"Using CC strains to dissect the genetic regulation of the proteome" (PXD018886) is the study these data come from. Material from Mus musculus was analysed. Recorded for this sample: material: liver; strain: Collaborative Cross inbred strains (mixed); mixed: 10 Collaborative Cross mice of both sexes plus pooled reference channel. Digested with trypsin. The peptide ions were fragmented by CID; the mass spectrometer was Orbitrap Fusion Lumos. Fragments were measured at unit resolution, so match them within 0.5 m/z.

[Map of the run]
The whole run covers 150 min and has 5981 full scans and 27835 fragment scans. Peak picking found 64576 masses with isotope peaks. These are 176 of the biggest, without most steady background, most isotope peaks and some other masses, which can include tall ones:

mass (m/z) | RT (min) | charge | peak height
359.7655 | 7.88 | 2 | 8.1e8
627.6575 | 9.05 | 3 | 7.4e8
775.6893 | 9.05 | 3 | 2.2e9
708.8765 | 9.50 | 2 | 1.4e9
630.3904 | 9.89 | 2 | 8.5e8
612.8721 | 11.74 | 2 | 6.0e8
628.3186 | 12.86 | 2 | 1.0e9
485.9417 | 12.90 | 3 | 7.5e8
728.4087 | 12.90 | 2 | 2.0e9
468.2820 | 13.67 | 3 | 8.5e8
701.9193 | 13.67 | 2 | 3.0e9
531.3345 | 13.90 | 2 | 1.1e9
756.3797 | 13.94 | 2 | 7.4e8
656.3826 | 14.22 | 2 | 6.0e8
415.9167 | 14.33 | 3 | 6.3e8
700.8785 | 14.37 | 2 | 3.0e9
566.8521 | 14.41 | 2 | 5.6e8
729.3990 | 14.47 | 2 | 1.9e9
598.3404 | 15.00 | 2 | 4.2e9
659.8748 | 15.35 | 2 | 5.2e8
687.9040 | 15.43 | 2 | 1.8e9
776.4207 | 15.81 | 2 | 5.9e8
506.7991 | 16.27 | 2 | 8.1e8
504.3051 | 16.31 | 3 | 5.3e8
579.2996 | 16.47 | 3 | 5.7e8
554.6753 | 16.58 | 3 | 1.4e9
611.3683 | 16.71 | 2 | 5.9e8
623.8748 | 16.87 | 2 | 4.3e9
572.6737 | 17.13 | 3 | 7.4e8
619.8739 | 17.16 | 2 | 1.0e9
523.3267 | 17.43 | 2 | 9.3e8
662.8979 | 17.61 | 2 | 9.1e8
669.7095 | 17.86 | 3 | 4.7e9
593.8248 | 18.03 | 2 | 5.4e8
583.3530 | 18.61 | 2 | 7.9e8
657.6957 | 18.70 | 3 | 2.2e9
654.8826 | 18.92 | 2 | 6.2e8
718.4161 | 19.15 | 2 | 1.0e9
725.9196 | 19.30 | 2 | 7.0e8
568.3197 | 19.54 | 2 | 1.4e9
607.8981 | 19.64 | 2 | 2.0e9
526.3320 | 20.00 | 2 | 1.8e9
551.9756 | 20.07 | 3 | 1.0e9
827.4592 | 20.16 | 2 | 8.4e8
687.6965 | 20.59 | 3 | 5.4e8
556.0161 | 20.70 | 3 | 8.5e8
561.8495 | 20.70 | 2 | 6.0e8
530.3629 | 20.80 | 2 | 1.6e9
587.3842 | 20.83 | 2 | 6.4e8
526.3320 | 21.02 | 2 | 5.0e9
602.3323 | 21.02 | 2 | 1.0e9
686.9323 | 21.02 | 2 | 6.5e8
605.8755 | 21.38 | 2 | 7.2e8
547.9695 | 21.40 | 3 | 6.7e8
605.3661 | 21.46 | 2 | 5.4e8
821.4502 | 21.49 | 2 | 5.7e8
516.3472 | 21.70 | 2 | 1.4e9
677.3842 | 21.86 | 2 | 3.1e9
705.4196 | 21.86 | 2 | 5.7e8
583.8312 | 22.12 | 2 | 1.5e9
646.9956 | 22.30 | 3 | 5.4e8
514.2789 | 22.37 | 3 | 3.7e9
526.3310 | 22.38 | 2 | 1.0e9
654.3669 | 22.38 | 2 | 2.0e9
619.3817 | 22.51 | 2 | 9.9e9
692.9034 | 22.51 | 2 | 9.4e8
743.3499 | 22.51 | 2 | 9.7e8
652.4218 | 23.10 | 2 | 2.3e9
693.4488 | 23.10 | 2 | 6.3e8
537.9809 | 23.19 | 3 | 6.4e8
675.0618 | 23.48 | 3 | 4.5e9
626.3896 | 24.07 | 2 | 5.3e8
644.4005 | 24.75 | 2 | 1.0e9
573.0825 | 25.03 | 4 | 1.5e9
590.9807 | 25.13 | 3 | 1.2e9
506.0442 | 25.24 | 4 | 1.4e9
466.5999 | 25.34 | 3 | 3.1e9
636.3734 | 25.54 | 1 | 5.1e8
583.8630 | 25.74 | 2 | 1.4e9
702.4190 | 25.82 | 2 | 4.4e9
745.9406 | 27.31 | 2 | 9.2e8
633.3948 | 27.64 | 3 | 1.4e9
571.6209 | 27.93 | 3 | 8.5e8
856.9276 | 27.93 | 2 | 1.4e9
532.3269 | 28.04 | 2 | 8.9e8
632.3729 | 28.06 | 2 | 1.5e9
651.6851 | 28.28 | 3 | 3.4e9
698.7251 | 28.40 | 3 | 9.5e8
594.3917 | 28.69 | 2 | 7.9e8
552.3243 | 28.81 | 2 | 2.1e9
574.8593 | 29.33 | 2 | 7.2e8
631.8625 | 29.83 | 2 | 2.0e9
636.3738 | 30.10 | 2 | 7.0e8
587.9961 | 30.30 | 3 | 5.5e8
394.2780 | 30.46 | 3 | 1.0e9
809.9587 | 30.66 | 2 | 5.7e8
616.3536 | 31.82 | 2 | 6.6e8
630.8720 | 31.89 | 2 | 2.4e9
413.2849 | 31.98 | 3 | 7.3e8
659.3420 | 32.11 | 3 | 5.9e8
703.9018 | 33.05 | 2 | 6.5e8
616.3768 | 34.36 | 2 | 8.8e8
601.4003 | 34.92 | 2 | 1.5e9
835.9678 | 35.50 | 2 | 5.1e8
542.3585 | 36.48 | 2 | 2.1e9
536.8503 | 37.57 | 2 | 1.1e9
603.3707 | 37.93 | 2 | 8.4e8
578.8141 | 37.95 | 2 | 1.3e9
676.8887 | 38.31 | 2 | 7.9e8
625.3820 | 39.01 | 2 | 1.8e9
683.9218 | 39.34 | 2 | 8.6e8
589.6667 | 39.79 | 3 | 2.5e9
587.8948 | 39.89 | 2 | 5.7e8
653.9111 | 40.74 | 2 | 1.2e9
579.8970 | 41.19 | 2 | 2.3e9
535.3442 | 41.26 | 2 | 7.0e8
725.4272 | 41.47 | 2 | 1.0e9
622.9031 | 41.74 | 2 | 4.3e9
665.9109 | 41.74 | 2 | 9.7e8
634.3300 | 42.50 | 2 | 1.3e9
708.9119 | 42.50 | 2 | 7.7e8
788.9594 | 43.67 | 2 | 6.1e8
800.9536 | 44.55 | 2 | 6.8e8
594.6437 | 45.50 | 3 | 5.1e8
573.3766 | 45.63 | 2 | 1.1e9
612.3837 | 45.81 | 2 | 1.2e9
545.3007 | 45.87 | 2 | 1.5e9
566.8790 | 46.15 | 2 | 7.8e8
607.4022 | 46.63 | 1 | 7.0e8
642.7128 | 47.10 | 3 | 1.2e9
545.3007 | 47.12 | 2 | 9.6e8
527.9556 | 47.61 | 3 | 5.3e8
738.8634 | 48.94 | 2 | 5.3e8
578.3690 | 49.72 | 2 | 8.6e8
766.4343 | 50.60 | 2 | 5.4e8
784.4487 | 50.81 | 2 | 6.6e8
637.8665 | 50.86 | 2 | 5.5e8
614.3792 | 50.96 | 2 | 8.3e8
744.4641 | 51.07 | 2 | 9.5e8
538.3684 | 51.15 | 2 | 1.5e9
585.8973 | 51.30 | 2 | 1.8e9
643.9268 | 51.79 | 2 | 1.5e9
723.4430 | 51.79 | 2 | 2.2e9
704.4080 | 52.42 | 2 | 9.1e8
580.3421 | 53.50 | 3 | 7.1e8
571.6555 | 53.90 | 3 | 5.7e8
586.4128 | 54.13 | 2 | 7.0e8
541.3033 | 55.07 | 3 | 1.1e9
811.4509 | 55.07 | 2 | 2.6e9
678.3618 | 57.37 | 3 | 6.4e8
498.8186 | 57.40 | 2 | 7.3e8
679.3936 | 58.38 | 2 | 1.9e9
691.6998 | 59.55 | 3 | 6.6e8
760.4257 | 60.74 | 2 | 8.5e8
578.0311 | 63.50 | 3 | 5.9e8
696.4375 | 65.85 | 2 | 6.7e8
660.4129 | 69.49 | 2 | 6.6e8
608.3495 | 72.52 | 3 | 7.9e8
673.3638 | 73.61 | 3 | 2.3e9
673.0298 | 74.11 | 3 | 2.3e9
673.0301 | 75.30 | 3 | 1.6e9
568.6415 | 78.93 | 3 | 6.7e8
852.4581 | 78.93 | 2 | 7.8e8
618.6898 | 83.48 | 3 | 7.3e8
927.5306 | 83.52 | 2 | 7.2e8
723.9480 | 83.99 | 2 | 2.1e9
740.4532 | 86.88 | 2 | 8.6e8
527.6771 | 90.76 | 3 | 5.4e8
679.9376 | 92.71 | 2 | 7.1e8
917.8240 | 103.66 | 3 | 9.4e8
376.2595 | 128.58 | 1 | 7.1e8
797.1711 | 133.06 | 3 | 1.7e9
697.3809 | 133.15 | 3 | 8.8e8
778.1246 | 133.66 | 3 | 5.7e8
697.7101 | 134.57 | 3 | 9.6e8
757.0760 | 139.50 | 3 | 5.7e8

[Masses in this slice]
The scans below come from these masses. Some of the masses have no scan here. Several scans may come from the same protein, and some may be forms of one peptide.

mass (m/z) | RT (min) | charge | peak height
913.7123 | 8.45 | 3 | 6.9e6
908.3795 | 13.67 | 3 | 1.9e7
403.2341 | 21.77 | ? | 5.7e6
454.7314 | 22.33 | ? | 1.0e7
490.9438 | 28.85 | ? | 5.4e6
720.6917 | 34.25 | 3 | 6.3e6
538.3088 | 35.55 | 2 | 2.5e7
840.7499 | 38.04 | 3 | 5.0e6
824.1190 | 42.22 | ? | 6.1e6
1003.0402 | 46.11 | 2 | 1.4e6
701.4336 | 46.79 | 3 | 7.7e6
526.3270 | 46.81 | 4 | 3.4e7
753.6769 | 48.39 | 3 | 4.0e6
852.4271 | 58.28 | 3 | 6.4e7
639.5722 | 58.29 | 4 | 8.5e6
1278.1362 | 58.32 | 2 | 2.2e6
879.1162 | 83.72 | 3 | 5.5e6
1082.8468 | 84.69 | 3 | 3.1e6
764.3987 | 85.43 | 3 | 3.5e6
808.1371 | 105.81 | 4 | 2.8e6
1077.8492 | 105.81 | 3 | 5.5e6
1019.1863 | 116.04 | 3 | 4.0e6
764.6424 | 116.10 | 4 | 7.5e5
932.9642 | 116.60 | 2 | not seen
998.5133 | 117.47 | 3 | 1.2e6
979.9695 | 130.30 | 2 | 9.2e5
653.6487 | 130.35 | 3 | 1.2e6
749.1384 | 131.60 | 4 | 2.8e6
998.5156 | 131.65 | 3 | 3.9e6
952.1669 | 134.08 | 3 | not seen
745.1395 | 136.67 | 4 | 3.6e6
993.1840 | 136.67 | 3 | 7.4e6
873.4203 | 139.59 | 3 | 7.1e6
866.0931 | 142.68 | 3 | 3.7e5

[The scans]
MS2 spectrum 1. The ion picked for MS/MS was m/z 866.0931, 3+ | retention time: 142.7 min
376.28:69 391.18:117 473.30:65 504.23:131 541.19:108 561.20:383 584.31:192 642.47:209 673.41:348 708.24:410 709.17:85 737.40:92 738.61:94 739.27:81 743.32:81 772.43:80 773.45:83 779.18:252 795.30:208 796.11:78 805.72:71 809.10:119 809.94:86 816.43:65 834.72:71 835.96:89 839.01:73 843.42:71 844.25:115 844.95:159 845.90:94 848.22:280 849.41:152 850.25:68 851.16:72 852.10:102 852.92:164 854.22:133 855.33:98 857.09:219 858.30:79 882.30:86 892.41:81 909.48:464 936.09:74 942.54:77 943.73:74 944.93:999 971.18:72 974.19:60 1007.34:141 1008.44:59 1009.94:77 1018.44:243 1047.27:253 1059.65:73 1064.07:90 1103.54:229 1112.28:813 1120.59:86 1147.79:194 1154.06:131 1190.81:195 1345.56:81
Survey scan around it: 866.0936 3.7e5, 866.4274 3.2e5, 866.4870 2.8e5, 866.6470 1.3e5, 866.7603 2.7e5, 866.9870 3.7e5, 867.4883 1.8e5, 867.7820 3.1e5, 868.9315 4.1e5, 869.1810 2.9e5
Peak labels: 391.18 y3 | 504.23 y4 | 561.20 y5 | 642.47 b4 | 673.41 b10++ | 708.24 y6 | 709.17 y6 13C | 738.61 b11++ | 743.32 b5 | 779.18 y7 | 795.30 b12++ | 805.72 y14++ | 852.92 b13++ | 892.41 y8 | 909.48 b14++ | 936.09 b15-H2O++ | 944.93 b15++ | 1007.34 y9 | 1008.44 y9 13C | 1018.44 b16++ | 1047.27 b17++ | 1103.54 b18++ or y10-NH3 | 1120.59 y10 | 1154.06 b19++ | 1345.56 b10
Likeliest peptide: [TMT6plex]-LDAITDEENDMLDLAFGLTDR
ID confidence: almost certain

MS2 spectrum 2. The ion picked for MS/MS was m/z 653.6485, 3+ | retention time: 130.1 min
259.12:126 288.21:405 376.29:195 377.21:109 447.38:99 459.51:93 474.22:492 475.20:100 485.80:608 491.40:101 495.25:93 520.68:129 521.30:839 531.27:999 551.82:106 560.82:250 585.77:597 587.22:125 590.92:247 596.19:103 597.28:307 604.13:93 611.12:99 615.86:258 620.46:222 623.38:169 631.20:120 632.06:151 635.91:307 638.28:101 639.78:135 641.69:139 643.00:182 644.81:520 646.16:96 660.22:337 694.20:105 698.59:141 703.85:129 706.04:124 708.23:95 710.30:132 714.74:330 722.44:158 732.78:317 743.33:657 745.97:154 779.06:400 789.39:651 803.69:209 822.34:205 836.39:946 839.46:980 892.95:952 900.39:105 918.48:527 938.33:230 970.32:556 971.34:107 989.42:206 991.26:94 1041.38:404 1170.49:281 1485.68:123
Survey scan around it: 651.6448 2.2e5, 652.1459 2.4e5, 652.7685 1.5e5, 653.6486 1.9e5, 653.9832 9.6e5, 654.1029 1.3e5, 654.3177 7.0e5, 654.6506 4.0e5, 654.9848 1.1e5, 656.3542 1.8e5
Peak labels: 288.21 y2 | 459.51 y7++ | 474.22 y3 | 475.20 y3 13C | 495.25 y8++ | 521.30 b6++ | 531.27 y4 | 551.82 y9-H2O++ | 560.82 y9++ | 585.77 b7++ | 660.22 y5 | 706.04 b9-H2O++ | 710.30 b3 | 714.74 b9++ | 743.33 b10++ | 789.39 y6 | 836.39 b11++ | 839.46 b4 | 892.95 b12++ | 918.48 y7 | 970.32 b5 | 971.34 b5 13C | 989.42 y8 | 1041.38 b6 | 1170.49 b7 | 1485.68 b10
Likeliest peptide: [TMT6plex]-FFWEMAEEEGWIR
ID confidence: almost certain

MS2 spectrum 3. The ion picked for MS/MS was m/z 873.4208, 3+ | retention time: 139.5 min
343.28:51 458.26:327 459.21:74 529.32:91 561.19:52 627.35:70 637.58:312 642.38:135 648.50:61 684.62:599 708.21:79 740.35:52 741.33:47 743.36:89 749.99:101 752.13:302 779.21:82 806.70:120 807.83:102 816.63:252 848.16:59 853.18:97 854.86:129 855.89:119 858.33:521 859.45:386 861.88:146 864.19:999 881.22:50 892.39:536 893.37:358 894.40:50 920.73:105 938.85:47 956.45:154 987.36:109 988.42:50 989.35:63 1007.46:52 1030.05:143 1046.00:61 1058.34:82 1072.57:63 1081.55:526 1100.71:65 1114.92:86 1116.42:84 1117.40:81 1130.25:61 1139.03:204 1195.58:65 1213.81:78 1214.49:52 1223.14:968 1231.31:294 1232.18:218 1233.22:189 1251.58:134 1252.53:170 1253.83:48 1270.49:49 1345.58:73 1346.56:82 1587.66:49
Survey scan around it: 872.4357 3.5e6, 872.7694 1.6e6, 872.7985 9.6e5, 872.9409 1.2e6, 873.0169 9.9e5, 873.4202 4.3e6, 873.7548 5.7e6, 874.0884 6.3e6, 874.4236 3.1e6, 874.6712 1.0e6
Against scan 1, the neutral mass is about 21.98 Da heavier. Shared peaks include scan 1's b4, b5, y5, y6, y7, y8 and y9. Shifted by that mass, divided by the ion's charge: scan 1's b10++ to 684.62, b11++ to 749.99, b12++ to 806.70, b13++ to 864.19, b14++ to 920.73.
Peak labels: 343.28 b1 | 458.26 b2 | 459.21 b2 13C | 529.32 b3 | 561.19 y5 | 642.38 b4 | 684.62 b10++ | 708.21 y6 | 743.36 b5 | 749.99 b11++ | 779.21 y7 | 806.70 b12++ | 816.63 y14++ | 854.86 b13-H2O++ | 858.33 b6 | 864.19 b13++ | 892.39 y8 | 893.37 y8 13C | 920.73 b14++ | 938.85 y16++ | 987.36 b7 | 988.42 b7 13C | 1007.46 y9 | 1058.34 b17++ | 1114.92 b18++ | 1251.58 y11 | 1252.53 b9
Likeliest peptide: [TMT6plex]-LDAITDEENDMLDLAFGLTDR plus a sodium ion in place of a proton (+21.982 Da), site not determined
ID confidence: highly likely

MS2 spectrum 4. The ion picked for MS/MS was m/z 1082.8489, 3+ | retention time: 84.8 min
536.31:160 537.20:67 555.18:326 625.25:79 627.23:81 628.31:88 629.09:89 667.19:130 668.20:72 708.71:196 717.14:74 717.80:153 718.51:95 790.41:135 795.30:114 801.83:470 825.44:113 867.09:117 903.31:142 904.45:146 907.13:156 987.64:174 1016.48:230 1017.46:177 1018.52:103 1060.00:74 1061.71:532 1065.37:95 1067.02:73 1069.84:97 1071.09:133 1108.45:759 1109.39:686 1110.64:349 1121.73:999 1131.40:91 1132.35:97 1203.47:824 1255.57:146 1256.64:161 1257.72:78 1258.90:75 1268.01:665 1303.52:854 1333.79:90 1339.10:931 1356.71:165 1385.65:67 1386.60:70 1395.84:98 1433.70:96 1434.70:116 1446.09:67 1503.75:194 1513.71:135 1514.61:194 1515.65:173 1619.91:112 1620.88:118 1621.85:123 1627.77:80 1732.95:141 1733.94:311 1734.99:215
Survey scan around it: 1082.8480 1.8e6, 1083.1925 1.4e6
Peak labels: 536.31 y2 | 537.20 y2 13C | 555.18 y7++ | 627.23 b4 | 628.31 y8++ | 667.19 y3 | 668.20 y3 13C | 717.80 b11++ | 790.41 b5 | 795.30 y4 | 867.09 b13++ | 903.31 b6 | 907.13 y12++ | 1016.48 b7 | 1017.46 b7 13C | 1069.84 b16++ | 1108.45 y7 | 1131.40 b8 | 1255.57 y8 | 1433.70 b11 | 1513.71 y10 | 1619.91 b12 | 1620.88 b12 13C | 1732.95 b13
Likeliest peptide: [TMT6plex]-GDPQYLLDSNTWIEEM[Oxidation]PSEQMC[Carbamidomethyl]K[TMT6plex] with an M+1 precursor
ID confidence: highly likely

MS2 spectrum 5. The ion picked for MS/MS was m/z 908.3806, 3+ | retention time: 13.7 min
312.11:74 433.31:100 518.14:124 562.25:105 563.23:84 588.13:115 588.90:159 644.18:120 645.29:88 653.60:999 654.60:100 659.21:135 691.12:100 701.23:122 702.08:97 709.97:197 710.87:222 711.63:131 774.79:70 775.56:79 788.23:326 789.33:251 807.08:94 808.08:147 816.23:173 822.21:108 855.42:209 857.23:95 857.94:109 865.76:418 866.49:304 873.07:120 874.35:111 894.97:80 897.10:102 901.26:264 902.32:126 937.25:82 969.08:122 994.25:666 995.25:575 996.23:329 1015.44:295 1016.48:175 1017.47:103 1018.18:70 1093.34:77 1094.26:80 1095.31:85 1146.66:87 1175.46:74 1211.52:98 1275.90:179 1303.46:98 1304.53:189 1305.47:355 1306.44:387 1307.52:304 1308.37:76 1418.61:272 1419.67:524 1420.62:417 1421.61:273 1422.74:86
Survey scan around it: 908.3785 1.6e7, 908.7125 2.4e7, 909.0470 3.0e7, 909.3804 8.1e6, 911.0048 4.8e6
Peak labels: 433.31 y3 | 562.25 y4 | 653.60 y11++ | 659.21 b4 | 691.12 y5 | 709.97 b10++ | 710.87 y12++ | 774.79 y13++ | 788.23 b5 | 807.08 b12-H2O++ | 816.23 b12++ | 822.21 y6 | 865.76 b13++ | 901.26 b6 | 902.32 b6 13C | 937.25 y7 | 994.25 y8 | 1015.44 b7 | 1016.48 b7 13C | 1093.34 y9 | 1175.46 b8 | 1303.46 b9 | 1305.47 y11 | 1418.61 b10
Likeliest peptide: [TMT6plex]-DANEELNC[Carbamidomethyl]QDPDVGDMEEEER
ID confidence: almost certain

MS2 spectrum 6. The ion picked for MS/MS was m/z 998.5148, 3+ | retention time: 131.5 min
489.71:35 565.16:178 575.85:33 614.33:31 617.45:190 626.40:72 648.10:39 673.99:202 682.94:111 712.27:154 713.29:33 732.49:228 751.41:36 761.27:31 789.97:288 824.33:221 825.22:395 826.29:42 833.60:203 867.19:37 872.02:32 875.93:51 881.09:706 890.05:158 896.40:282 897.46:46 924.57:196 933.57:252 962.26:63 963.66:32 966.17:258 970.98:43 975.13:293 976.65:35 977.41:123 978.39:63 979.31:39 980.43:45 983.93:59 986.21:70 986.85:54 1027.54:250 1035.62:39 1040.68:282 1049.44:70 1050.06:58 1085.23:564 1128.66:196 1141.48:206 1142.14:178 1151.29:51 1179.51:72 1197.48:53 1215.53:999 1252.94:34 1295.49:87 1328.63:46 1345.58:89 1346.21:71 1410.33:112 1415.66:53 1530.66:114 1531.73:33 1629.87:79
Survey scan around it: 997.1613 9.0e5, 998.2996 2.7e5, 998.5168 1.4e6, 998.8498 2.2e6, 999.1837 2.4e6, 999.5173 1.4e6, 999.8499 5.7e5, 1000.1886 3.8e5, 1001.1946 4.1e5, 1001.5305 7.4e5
Peak labels: 489.71 b8++ | 565.16 y4 | 575.85 b10++ | 614.33 b4 | 626.40 b11++ | 682.94 b12++ | 712.27 y5 | 713.29 y5 13C | 732.49 b13++ | 751.41 b5 | 789.97 b14++ | 825.22 y6 | 826.29 y6 13C | 833.60 b15++ | 872.02 y15++ | 881.09 b16-H2O++ | 890.05 b16++ | 896.40 y7 | 897.46 y7 13C | 924.57 b17-H2O++ | 933.57 b17++ | 975.13 b18-H2O++ | 1027.54 y8 | 1040.68 b19-H2O++ | 1085.23 b20++ | 1128.66 y9 | 1141.48 b21++ | 1197.48 y10-H2O | 1215.53 y10 | 1295.49 b23++ | 1328.63 y11 | 1345.58 b24++ | 1410.33 b25++ | 1415.66 y12 | 1530.66 y13 | 1531.73 y13 13C | 1629.87 y14
Likeliest peptide: [TMT6plex]-LGTLHGGLTATLVDSISTMALM[Oxidation]C[Carbamidomethyl]TER
ID confidence: almost certain

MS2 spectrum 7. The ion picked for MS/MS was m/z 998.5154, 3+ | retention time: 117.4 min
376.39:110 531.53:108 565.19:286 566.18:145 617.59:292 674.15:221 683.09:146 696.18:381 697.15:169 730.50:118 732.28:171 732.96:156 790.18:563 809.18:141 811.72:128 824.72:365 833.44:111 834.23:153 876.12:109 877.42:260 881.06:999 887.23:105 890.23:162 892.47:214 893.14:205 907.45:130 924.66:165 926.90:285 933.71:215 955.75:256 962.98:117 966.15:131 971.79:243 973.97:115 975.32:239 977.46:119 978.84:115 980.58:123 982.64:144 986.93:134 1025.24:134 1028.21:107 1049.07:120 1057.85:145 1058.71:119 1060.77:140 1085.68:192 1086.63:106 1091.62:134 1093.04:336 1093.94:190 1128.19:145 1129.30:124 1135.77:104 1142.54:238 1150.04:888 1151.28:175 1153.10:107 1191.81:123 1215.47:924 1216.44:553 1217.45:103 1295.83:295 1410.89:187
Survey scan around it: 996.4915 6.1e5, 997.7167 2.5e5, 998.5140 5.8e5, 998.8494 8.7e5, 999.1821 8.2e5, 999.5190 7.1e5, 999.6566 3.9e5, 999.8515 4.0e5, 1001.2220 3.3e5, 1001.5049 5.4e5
Same precursor as scan 6, but 14 min earlier. A modification may sit on another residue here, which would move the fragments between the two sites. Shared peaks include scan 6's b12++, b13++, b14++, b15++, b16++, b17++, y4 and y10.
Peak labels: 376.39 b5++ | 565.19 y4 | 683.09 b12++ | 696.18 y5 | 697.15 y5 13C | 732.28 b13++ | 790.18 b14++ | 809.18 y6 | 824.72 b15-H2O++ | 833.44 b15++ | 881.06 b16-H2O++ | 890.23 b16++ | 924.66 b17-H2O++ | 933.71 b17++ | 1057.85 b19++ | 1093.04 b20++ | 1150.04 b21++ | 1215.47 y10 | 1216.44 y10 13C
Likeliest peptide: [TMT6plex]-LGTLHGGLTATLVDSISTM[Oxidation]ALMC[Carbamidomethyl]TER
ID confidence: almost certain

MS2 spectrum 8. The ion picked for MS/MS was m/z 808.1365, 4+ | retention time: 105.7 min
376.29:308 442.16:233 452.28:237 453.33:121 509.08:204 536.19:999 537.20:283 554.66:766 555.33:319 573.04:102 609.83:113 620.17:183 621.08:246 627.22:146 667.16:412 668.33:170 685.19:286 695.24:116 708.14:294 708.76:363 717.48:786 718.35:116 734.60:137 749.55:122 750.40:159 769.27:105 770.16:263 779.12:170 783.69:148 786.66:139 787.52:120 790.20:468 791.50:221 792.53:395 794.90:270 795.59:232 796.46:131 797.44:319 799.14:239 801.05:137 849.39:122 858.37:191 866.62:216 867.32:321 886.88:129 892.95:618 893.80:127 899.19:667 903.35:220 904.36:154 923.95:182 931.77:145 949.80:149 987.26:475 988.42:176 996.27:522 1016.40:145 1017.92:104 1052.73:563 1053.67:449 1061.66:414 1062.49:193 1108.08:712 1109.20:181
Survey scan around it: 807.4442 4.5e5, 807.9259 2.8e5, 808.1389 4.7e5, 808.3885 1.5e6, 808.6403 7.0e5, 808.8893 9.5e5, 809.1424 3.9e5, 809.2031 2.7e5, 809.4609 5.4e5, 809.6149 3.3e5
Peak labels: 376.29 y1 | 536.19 y2 | 537.20 y2 13C | 554.66 y7++ | 620.17 y8++ | 627.22 b4 | 667.16 y3 | 668.33 y3 13C | 717.48 b11++ | 790.20 b5 | 867.32 b13++ | 899.19 y12++ | 903.35 b6 | 904.36 b6 13C | 931.77 b14++ | 949.80 y13++ | 996.27 b15++ | 1016.40 b7 | 1061.66 b16++
Likeliest peptide: [TMT6plex]-GDPQYLLDSNTWIEEMPSEQMC[Carbamidomethyl]K[TMT6plex]
ID confidence: almost certain

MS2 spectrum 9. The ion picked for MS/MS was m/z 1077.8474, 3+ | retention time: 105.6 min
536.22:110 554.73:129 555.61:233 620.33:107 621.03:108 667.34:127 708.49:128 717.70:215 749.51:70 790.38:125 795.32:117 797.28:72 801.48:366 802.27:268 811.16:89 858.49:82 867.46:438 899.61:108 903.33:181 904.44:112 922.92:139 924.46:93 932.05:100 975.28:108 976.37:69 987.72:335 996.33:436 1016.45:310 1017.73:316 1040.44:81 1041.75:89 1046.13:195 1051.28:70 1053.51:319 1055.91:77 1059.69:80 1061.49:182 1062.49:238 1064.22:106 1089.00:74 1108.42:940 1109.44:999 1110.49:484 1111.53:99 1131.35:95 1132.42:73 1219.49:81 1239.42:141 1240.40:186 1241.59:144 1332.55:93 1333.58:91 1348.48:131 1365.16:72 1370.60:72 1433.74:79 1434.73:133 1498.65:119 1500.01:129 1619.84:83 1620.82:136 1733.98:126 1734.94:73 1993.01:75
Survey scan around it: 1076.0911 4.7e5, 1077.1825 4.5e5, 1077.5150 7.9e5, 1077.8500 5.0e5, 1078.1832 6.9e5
Peak labels: 536.22 y2 | 554.73 y7++ | 620.33 y8++ | 667.34 y3 | 717.70 b11++ | 749.51 y10++ | 790.38 b5 | 795.32 y4 | 811.16 b12++ | 858.49 b13-H2O++ | 867.46 b13++ | 903.33 b6 | 904.44 b6 13C | 922.92 b14-H2O++ | 924.46 y5 | 932.05 b14++ | 987.72 b15-H2O++ | 996.33 b15++ | 1016.45 b7 | 1062.49 b16++ | 1108.42 y7 | 1131.35 b8 | 1132.42 b8 13C | 1239.42 y8 | 1348.48 b21++ | 1434.73 b11 | 1620.82 b12 | 1733.98 b13 | 1734.94 b13 13C
Likeliest peptide: [TMT6plex]-GDPQYLLDSN[Deamidated]TWIEEMPSEQMC[Carbamidomethyl]K[TMT6plex] with an M+1 precursor
ID confidence: more likely than not
Other possibilities: [TMT6plex]-GDPQ[Deamidated]YLLDSNTWIEEMPSEQMC[Carbamidomethyl]K[TMT6plex] with an M+1 precursor [less likely]

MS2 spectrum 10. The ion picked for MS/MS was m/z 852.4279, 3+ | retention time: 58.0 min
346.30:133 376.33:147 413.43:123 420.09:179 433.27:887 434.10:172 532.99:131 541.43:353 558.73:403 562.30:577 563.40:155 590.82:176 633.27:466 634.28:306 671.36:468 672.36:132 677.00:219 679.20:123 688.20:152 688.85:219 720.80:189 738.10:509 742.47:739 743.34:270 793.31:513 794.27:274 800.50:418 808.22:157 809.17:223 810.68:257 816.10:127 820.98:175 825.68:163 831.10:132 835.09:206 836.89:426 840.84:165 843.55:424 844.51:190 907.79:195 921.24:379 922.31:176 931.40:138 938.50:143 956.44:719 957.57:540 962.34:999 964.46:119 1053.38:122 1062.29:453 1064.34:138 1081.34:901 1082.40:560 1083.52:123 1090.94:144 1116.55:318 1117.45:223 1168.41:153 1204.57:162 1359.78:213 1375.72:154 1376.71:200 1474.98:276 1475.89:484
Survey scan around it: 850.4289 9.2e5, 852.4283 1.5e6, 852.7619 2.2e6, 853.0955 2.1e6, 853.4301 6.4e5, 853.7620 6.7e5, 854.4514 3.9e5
Peak labels: 376.33 y1 | 433.27 y2 | 434.10 y2 13C | 541.43 y7++ | 562.30 y3 | 563.40 y3 13C | 590.82 y8++ | 633.27 y4 | 671.36 b4 | 672.36 b4 13C | 677.00 y10++ | 688.85 b11++ | 720.80 y11++ | 738.10 b12++ | 742.47 b5 | 743.34 b5 13C | 793.31 y5 | 794.27 y5 13C | 800.50 y12++ | 843.55 b6 | 844.51 b6 13C | 907.79 y14++ | 921.24 y6 | 922.31 y6 13C | 938.50 b7-H2O | 956.44 b7 | 957.57 b7 13C | 962.34 b15++ | 1062.29 b17++ | 1064.34 y7-NH3 | 1081.34 y7 | 1082.40 y7 13C | 1090.94 b18++ | 1116.55 b8 | 1117.45 b8 13C | 1375.72 b11
Likeliest peptide: [TMT6plex]-SQLLATLC[Carbamidomethyl]SGDVC[Carbamidomethyl]QC[Carbamidomethyl]AEGK[TMT6plex]
ID confidence: almost certain

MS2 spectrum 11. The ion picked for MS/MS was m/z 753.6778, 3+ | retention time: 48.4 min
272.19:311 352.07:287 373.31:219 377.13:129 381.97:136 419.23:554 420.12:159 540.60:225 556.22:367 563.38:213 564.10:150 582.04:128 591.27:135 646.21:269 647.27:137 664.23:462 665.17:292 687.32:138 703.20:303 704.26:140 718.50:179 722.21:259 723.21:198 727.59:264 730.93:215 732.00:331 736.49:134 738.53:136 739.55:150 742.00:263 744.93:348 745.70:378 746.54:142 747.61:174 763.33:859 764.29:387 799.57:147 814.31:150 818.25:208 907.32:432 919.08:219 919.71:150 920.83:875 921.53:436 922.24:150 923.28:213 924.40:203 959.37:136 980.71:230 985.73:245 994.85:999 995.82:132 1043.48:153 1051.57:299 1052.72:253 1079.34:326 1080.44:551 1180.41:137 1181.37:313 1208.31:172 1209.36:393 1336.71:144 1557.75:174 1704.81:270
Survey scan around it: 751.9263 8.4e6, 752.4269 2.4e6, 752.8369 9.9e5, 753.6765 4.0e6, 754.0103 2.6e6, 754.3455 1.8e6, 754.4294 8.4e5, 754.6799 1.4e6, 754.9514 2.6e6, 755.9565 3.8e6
Peak labels: 272.19 y2 | 352.07 y5++ | 419.23 y3 | 420.12 y3 13C | 540.60 y8++ | 556.22 y4 | 563.38 b3 | 591.27 b8++ | 646.21 b4-H2O | 647.27 b4-H2O 13C | 664.23 b4 | 703.20 y5 | 704.26 y5 13C | 747.61 p-H2O+++ | 763.33 b5 | 764.29 b5 13C | 818.25 y6 | 920.83 b13++ | 923.28 b6 | 994.85 b14++ | 1051.57 b7 | 1052.72 b7 13C | 1079.34 y8 | 1180.41 b8 | 1208.31 y9 | 1336.71 y10
Likeliest peptide: [TMT6plex]-DFATVC[Carbamidomethyl]QEC[Carbamidomethyl]TDFHFPR
ID confidence: almost certain

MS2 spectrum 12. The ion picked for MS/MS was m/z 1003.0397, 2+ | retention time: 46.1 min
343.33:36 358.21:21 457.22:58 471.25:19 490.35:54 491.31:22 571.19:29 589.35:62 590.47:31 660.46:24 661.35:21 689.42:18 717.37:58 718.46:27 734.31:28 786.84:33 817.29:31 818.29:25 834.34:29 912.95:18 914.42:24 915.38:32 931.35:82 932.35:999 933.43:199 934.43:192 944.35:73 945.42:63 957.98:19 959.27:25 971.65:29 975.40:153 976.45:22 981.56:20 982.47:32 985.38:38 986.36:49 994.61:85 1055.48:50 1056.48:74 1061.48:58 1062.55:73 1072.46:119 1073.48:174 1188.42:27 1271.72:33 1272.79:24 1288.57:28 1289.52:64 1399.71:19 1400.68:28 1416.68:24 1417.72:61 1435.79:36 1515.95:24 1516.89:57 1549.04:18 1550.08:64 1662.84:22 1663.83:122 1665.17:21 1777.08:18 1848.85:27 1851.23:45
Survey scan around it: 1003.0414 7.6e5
Peak labels: 457.22 y4 | 490.35 b2 | 491.31 b2 13C | 571.19 y5 | 589.35 b3 | 590.47 b3 13C | 689.42 a4 | 717.37 b4 | 718.46 b4 13C | 734.31 y6 | 915.38 b6-H2O | 933.43 b6 | 944.35 y8 | 1055.48 y9-NH3 | 1061.48 b7 | 1072.46 y9 | 1271.72 b9 | 1272.79 b9 13C | 1288.57 y11 | 1417.72 b10-NH3 | 1662.84 y14
Likeliest peptide: [TMT6plex]-IFVQTDQPIYNPGQR
ID confidence: almost certain

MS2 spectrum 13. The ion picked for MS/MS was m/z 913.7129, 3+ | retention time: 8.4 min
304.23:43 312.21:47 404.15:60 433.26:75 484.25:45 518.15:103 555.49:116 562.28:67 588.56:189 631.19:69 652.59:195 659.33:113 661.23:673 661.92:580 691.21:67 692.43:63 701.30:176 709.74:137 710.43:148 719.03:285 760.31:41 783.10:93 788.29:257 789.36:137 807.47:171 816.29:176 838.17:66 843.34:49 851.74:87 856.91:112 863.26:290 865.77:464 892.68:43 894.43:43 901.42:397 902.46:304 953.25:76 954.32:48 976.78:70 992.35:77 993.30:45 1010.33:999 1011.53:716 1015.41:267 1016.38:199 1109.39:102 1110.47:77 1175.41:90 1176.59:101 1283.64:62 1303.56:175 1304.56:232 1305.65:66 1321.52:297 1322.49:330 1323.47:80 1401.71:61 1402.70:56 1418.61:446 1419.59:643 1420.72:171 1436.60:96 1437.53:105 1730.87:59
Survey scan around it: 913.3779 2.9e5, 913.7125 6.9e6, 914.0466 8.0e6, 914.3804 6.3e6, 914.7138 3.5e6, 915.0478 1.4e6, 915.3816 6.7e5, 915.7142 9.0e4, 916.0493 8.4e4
Against scan 5, this peptide measures about 16.00 Da heavier. The peaks in common include scan 5's b8, b9, b10, b12++, b13++, y3, y4 and y5. Shifted by that mass: scan 5's y6 to 838.17, y7 to 953.25, y8 to 1010.33, y9 to 1109.39, y11 to 1321.52.
Peak labels: 304.23 y2 | 433.26 y3 | 555.49 y9++ | 562.28 y4 | 659.33 b4 | 661.23 y11++ | 691.21 y5 | 701.30 b10-H2O++ or b10-NH3++ | 709.74 b10++ or y12-H2O++ | 719.03 y12++ | 760.31 a5 | 783.10 y13++ | 788.29 b5 | 789.36 b5 13C | 816.29 b12++ | 838.17 y6 | 863.26 y14++ | 865.77 b13++ | 901.42 b6 | 953.25 y7 | 954.32 y7 13C | 992.35 y8-H2O | 1010.33 y8 | 1011.53 y8 13C | 1015.41 b7 | 1016.38 b7 13C | 1109.39 y9 | 1110.47 y9 13C | 1175.41 b8 | 1303.56 b9 | 1321.52 y11 | 1418.61 b10 | 1436.60 y12 | 1437.53 y12 13C
Likeliest peptide: [TMT6plex]-DANEELNC[Carbamidomethyl]QDPDVGDM[Oxidation]EEEER
ID confidence: almost certain

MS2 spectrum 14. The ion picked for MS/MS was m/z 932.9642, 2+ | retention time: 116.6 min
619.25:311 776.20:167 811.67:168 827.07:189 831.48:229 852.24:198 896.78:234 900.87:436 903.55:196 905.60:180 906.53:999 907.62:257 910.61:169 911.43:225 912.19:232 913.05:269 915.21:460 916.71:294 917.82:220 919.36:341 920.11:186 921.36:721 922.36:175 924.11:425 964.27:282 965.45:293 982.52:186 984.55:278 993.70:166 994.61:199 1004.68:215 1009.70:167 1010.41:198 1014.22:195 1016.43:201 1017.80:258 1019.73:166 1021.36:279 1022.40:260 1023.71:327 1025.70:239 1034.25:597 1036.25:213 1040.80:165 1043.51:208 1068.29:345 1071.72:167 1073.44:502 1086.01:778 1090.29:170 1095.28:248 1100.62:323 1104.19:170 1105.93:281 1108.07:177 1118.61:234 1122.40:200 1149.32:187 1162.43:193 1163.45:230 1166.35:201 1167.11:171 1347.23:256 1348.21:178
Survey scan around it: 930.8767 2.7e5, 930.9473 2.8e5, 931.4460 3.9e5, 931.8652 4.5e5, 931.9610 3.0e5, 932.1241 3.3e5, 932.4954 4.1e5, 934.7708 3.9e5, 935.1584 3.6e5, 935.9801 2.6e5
Peak labels: no ion series assigned
Likeliest peptide: not identified

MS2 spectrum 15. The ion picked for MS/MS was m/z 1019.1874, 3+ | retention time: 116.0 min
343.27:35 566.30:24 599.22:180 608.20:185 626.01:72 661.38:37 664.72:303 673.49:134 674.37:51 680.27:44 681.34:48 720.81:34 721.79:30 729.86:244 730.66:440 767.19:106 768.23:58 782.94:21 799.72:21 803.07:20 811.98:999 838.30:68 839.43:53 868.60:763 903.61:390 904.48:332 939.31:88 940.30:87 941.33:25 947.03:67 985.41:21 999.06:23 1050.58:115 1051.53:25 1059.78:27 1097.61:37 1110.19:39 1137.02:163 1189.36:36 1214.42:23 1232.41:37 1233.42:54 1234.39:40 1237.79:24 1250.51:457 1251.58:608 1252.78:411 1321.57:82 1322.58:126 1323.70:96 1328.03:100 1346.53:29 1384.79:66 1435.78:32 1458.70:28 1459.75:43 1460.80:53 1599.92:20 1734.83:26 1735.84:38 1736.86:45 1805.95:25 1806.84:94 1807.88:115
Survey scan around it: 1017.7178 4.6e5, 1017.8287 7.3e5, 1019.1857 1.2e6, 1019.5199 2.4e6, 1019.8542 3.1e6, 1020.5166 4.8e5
Peak labels: 343.27 b1 | 566.30 y4 | 608.20 b4-NH3 | 626.01 y11++ | 661.38 y12++ | 673.49 b10++ | 680.27 y5 | 729.86 b11++ | 767.19 y6 | 903.61 b14++ | 939.31 y8 | 985.41 b7 | 1214.42 b9 | 1233.42 y11-NH3 | 1234.39 y11-NH3 13C | 1250.51 y11 | 1321.57 y12 | 1458.70 b11 | 1734.83 b13 | 1805.95 b14
Likeliest peptide: [TMT6plex]-LPQGC[Carbamidomethyl]AEQTMIYLAPTLTASNYLDR
ID confidence: highly likely

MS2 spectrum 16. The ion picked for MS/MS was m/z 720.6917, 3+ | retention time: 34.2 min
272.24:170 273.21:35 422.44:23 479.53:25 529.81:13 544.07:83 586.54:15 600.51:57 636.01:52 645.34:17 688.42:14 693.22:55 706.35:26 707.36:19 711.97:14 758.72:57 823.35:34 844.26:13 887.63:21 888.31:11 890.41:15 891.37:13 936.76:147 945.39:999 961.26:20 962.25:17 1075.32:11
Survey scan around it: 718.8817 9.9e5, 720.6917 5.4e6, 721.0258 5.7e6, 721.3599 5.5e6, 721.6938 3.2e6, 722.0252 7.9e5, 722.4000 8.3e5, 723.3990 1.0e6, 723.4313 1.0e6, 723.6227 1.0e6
Peak labels: 272.24 y2 | 422.44 b5++ | 544.07 b7++ | 600.51 b8++ | 636.01 b9++ | 645.34 y5 | 693.22 b10++ | 706.35 b4 | 758.72 b11++ | 823.35 b12++ | 887.63 b13++ | 890.41 y7 | 936.76 b14-NH3++ | 945.39 b14++
Likeliest peptide: [TMT6plex]-ITYVHNELANMEEDPR
ID confidence: almost certain

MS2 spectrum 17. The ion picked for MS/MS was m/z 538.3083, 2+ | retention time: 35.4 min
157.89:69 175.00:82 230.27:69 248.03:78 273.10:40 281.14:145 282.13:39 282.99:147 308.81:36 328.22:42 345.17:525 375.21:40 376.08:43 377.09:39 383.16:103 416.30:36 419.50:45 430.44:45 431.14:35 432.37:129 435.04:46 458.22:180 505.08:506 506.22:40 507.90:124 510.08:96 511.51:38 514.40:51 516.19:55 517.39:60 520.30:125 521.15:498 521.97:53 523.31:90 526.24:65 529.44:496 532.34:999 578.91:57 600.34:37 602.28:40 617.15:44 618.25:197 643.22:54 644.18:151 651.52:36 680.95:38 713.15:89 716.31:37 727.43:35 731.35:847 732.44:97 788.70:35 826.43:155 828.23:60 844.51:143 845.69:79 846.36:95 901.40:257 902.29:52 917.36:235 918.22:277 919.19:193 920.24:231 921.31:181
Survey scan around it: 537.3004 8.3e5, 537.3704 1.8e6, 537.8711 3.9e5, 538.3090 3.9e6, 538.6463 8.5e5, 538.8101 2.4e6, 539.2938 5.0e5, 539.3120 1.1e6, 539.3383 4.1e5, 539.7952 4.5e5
Peak labels: 175.00 y1 | 328.22 y3-NH3 | 345.17 y3 or b1 | 458.22 b2 | 529.44 p-H2O++ | 600.34 y5-H2O | 618.25 y5 | 644.18 b3 | 731.35 y6 | 732.44 y6 13C | 826.43 b5-H2O | 844.51 b5 | 845.69 b5 13C | 901.40 b6 | 902.29 b6 13C
Likeliest peptide: [TMT6plex]-DLWSLGR
ID confidence: almost certain

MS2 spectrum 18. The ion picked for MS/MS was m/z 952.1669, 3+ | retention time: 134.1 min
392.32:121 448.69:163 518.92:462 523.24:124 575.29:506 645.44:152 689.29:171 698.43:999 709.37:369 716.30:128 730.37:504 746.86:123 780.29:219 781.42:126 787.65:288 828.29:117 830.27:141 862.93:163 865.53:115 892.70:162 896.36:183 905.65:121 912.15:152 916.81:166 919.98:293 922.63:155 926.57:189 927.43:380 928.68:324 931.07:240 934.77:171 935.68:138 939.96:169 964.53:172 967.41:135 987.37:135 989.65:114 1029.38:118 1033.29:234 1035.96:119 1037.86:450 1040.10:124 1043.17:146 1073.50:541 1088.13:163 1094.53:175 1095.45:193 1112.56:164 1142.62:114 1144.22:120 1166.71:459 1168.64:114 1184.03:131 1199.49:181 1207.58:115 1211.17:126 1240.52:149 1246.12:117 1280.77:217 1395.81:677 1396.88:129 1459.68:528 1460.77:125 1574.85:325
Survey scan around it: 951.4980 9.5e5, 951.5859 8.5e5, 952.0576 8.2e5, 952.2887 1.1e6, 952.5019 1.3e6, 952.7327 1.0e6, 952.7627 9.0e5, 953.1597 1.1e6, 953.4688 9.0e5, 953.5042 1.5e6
Peak labels: 392.32 b5++ | 448.69 b6++ | 523.24 y2 | 698.43 b11++ | 709.37 y3 | 730.37 y10++ | 746.86 b12++ | 780.29 y4 | 781.42 y4 13C | 828.29 b13++ | 862.93 b14-H2O++ | 896.36 b6 | 919.98 b15-H2O++ | 927.43 y5 | 964.53 b16++ | 967.41 b7 | 1037.86 b17++ | 1073.50 b18++ | 1094.53 y7-H2O | 1095.45 y7-NH3 | 1112.56 y7 | 1166.71 b19++ | 1199.49 y8 | 1240.52 b20++ | 1280.77 b10 | 1395.81 b11 | 1396.88 b11 13C | 1459.68 y10 | 1460.77 y10 13C | 1574.85 y11
Likeliest peptide: [TMT6plex]-DHTSLLASILDPYSNAFAWM[Oxidation]K[TMT6plex]
ID confidence: almost certain

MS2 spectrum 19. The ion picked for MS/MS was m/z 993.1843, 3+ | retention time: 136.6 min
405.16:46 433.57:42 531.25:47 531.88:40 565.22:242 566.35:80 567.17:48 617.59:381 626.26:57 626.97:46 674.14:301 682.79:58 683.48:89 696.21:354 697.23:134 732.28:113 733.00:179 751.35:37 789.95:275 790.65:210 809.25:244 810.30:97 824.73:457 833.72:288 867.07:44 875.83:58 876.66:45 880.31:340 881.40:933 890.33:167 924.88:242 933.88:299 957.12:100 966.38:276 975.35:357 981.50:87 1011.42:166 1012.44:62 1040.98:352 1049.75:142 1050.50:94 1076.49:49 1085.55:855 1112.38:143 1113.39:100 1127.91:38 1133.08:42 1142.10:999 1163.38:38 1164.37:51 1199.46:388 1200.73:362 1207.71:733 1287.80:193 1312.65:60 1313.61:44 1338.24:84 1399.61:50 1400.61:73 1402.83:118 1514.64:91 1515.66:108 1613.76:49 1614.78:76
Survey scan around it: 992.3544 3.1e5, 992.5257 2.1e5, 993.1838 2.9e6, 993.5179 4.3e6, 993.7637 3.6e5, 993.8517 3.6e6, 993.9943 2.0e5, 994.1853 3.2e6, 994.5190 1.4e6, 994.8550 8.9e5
Relative to scan 6, this peptide measures about 15.99 Da lighter. The peaks in common include that scan's b11++, b12++, b13++, b14++, b15++, b16++, b17++ and y4. Shifted by that mass: that scan's y5 to 696.21, y6 to 809.25, y7 to 880.31, y8 to 1011.42, y9 to 1112.38.
Peak labels: 565.22 y4 | 566.35 y4 13C | 626.26 b11++ | 682.79 b12++ | 696.21 y5 | 697.23 y5 13C | 732.28 b13++ | 751.35 b5 | 789.95 b14++ | 809.25 y6 | 810.30 y6 13C | 833.72 b15++ | 880.31 y7 | 890.33 b16++ | 933.88 b17++ | 1011.42 y8 | 1012.44 y8 13C | 1049.75 b19++ | 1085.55 y20++ or b20++ | 1112.38 y9 | 1113.39 y9 13C | 1142.10 b21++ | 1199.46 y10 | 1312.65 y11 | 1313.61 y11 13C | 1399.61 y12 | 1514.64 y13 | 1613.76 y14
Likeliest peptide: [TMT6plex]-LGTLHGGLTATLVDSISTMALMC[Carbamidomethyl]TER
ID confidence: almost certain

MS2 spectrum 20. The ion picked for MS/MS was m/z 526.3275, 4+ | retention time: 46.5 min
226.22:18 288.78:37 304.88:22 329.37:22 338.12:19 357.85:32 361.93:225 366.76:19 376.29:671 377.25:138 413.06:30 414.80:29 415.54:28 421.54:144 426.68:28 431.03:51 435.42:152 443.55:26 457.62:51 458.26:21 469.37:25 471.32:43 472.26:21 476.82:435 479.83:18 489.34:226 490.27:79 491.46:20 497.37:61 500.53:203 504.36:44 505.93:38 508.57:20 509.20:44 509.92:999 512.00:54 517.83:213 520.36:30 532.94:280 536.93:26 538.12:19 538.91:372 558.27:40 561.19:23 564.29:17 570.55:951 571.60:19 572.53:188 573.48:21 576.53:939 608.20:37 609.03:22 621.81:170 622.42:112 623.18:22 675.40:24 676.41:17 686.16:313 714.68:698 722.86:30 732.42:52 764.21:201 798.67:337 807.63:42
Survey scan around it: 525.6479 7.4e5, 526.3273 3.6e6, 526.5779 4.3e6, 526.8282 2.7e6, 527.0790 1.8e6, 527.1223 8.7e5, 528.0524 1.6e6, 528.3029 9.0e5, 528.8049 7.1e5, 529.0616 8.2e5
Peak labels: 376.29 y1 | 377.25 y1 13C | 476.82 b11+++ | 489.34 y2 | 490.27 y2 13C | 509.92 b12+++ | 536.93 b7++ | 538.91 b13+++ | 572.53 y9++ or b8++ | 576.53 y3 | 621.81 b9++ | 675.40 y4 | 686.16 b10++ | 714.68 b11++ | 764.21 b12++ | 798.67 b13-H2O++ | 807.63 b13++
Likeliest peptide: [TMT6plex]-HRPELPLAVQGVSLK[TMT6plex]
ID confidence: almost certain

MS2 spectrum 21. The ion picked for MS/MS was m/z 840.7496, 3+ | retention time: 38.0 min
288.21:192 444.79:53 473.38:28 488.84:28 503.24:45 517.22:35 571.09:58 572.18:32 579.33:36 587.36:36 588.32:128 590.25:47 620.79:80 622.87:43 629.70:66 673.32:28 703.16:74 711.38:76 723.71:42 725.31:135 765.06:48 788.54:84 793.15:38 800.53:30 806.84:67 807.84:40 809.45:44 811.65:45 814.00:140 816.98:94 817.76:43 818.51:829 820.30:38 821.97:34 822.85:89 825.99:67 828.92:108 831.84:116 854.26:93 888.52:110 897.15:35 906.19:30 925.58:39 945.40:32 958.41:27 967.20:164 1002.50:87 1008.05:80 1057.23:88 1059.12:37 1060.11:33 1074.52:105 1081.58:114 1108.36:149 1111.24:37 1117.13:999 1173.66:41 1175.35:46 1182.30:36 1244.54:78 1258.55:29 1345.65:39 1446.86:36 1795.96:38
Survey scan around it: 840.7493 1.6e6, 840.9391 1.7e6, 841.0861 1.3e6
Peak labels: 288.21 y2 | 503.24 b3 | 517.22 y4 | 579.33 b10-H2O++ | 588.32 y5 or b10++ | 590.25 b4 | 622.87 y10++ | 703.16 b5 | 711.38 b12-H2O++ | 723.71 y12++ | 725.31 y6 | 788.54 y13++ | 816.98 y14++ | 854.26 y7 | 888.52 b7 | 945.40 b8 | 967.20 b16++ or y8 | 1002.50 b17++ | 1074.52 b9 | 1081.58 y9 | 1108.36 b19-H2O++ or b19-NH3++ | 1117.13 b19++ | 1173.66 b20++ | 1175.35 b10 | 1244.54 y10 | 1258.55 b11-H2O | 1345.65 y11 | 1795.96 b15
Likeliest peptide: [TMT6plex]-MAASLNAGETTYNLEHANDLR
ID confidence: almost certain

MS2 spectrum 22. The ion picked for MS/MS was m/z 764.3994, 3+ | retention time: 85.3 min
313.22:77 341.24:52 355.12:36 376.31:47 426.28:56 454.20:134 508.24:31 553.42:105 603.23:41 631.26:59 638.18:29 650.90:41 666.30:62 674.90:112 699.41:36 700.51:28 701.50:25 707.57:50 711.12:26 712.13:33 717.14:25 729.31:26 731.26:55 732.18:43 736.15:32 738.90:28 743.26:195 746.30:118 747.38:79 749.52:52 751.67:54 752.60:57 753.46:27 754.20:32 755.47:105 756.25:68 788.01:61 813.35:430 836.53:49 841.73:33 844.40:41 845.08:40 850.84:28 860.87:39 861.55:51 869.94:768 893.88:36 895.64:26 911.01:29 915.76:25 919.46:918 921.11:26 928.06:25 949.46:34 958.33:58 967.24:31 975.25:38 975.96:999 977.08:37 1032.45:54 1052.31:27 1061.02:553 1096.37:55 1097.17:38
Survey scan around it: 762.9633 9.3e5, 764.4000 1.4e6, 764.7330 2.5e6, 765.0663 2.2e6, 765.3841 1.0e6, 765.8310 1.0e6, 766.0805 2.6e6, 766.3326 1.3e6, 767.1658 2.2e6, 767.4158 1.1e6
Peak labels: no ion series assigned
Likeliest peptide: unknown

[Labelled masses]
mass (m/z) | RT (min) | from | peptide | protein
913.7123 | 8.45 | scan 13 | [TMT6plex]-DANEELNC[Carbamidomethyl]QDPDVGDM[Oxidation]EEEER | Lrrfip1
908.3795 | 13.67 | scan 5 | [TMT6plex]-DANEELNC[Carbamidomethyl]QDPDVGDMEEEER | Lrrfip1
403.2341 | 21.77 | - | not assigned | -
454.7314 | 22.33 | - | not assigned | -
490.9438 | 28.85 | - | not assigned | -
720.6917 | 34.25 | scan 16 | [TMT6plex]-ITYVHNELANMEEDPR | Dpp8
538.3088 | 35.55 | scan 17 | [TMT6plex]-DLWSLGR | Abcc6
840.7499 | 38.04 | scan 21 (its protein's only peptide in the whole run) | [TMT6plex]-MAASLNAGETTYNLEHANDLR | Rbsn (rests on one peptide)
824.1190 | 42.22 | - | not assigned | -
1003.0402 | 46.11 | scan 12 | [TMT6plex]-IFVQTDQPIYNPGQR | C4b (or a close relative)
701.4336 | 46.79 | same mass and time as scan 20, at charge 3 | [TMT6plex]-HRPELPLAVQGVSLK[TMT6plex] | Abcc6
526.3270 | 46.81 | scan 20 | [TMT6plex]-HRPELPLAVQGVSLK[TMT6plex] | Abcc6
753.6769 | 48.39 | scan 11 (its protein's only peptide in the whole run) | [TMT6plex]-DFATVC[Carbamidomethyl]QEC[Carbamidomethyl]TDFHFPR | Ferry3 (rests on one peptide)
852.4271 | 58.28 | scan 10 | [TMT6plex]-SQLLATLC[Carbamidomethyl]SGDVC[Carbamidomethyl]QC[Carbamidomethyl]AEGK[TMT6plex] | C4b (or a close relative)
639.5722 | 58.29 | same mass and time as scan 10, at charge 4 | [TMT6plex]-SQLLATLC[Carbamidomethyl]SGDVC[Carbamidomethyl]QC[Carbamidomethyl]AEGK[TMT6plex] | C4b (or a close relative)
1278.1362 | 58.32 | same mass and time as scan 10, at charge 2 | [TMT6plex]-SQLLATLC[Carbamidomethyl]SGDVC[Carbamidomethyl]QC[Carbamidomethyl]AEGK[TMT6plex] | C4b (or a close relative)
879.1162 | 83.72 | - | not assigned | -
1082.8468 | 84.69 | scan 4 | [TMT6plex]-GDPQYLLDSNTWIEEM[Oxidation]PSEQMC[Carbamidomethyl]K[TMT6plex] with an M+1 precursor | C4b (or a close relative)
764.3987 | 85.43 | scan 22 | not assigned | -
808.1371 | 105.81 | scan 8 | [TMT6plex]-GDPQYLLDSNTWIEEMPSEQMC[Carbamidomethyl]K[TMT6plex] | C4b (or a close relative)
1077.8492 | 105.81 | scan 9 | [TMT6plex]-GDPQYLLDSN[Deamidated]TWIEEMPSEQMC[Carbamidomethyl]K[TMT6plex] with an M+1 precursor (uncertain) | C4b (or a close relative)
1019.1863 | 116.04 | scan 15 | [TMT6plex]-LPQGC[Carbamidomethyl]AEQTMIYLAPTLTASNYLDR | C4b
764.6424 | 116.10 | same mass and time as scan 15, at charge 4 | [TMT6plex]-LPQGC[Carbamidomethyl]AEQTMIYLAPTLTASNYLDR | C4b
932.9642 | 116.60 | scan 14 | not assigned | -
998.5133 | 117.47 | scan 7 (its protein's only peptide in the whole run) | [TMT6plex]-LGTLHGGLTATLVDSISTM[Oxidation]ALMC[Carbamidomethyl]TER | Acot13 (rests on one peptide)
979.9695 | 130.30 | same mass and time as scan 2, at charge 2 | [TMT6plex]-FFWEMAEEEGWIR | Sptbn1
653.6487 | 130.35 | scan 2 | [TMT6plex]-FFWEMAEEEGWIR | Sptbn1
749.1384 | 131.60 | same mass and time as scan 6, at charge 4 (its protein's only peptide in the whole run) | [TMT6plex]-LGTLHGGLTATLVDSISTMALM[Oxidation]C[Carbamidomethyl]TER | Acot13 (rests on one peptide)
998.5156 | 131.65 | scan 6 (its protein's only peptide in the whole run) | [TMT6plex]-LGTLHGGLTATLVDSISTMALM[Oxidation]C[Carbamidomethyl]TER | Acot13 (rests on one peptide)
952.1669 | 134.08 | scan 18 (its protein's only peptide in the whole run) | [TMT6plex]-DHTSLLASILDPYSNAFAWM[Oxidation]K[TMT6plex] | Mrc1 (rests on one peptide)
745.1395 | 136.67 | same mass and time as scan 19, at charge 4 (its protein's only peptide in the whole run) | [TMT6plex]-LGTLHGGLTATLVDSISTMALMC[Carbamidomethyl]TER | Acot13 (rests on one peptide)
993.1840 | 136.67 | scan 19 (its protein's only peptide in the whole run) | [TMT6plex]-LGTLHGGLTATLVDSISTMALMC[Carbamidomethyl]TER | Acot13 (rests on one peptide)
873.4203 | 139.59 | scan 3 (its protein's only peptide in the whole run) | [TMT6plex]-LDAITDEENDMLDLAFGLTDR, carrying a sodium ion in place of a proton (+21.982 Da) at an undetermined site | Fdx1 (rests on one peptide)
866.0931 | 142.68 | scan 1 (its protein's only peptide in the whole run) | [TMT6plex]-LDAITDEENDMLDLAFGLTDR | Fdx1 (rests on one peptide)

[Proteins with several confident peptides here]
- Scans 4, 8, 9, 10, 12 and 15: 4 peptides of Complement C4-B (C4b, P01029). These scans cover residues 139-153, 1002-1026, 1570-1588 and 1691-1713 of its 1738 residues. 3 of the peptides could also come from a close relative.
- Scans 17 and 20: 2 peptides of ATP-binding cassette sub-family C member 6 (Abcc6, Q9R1S7). These scans cover residues 241-247 and 1269-1283 of its 1498 residues.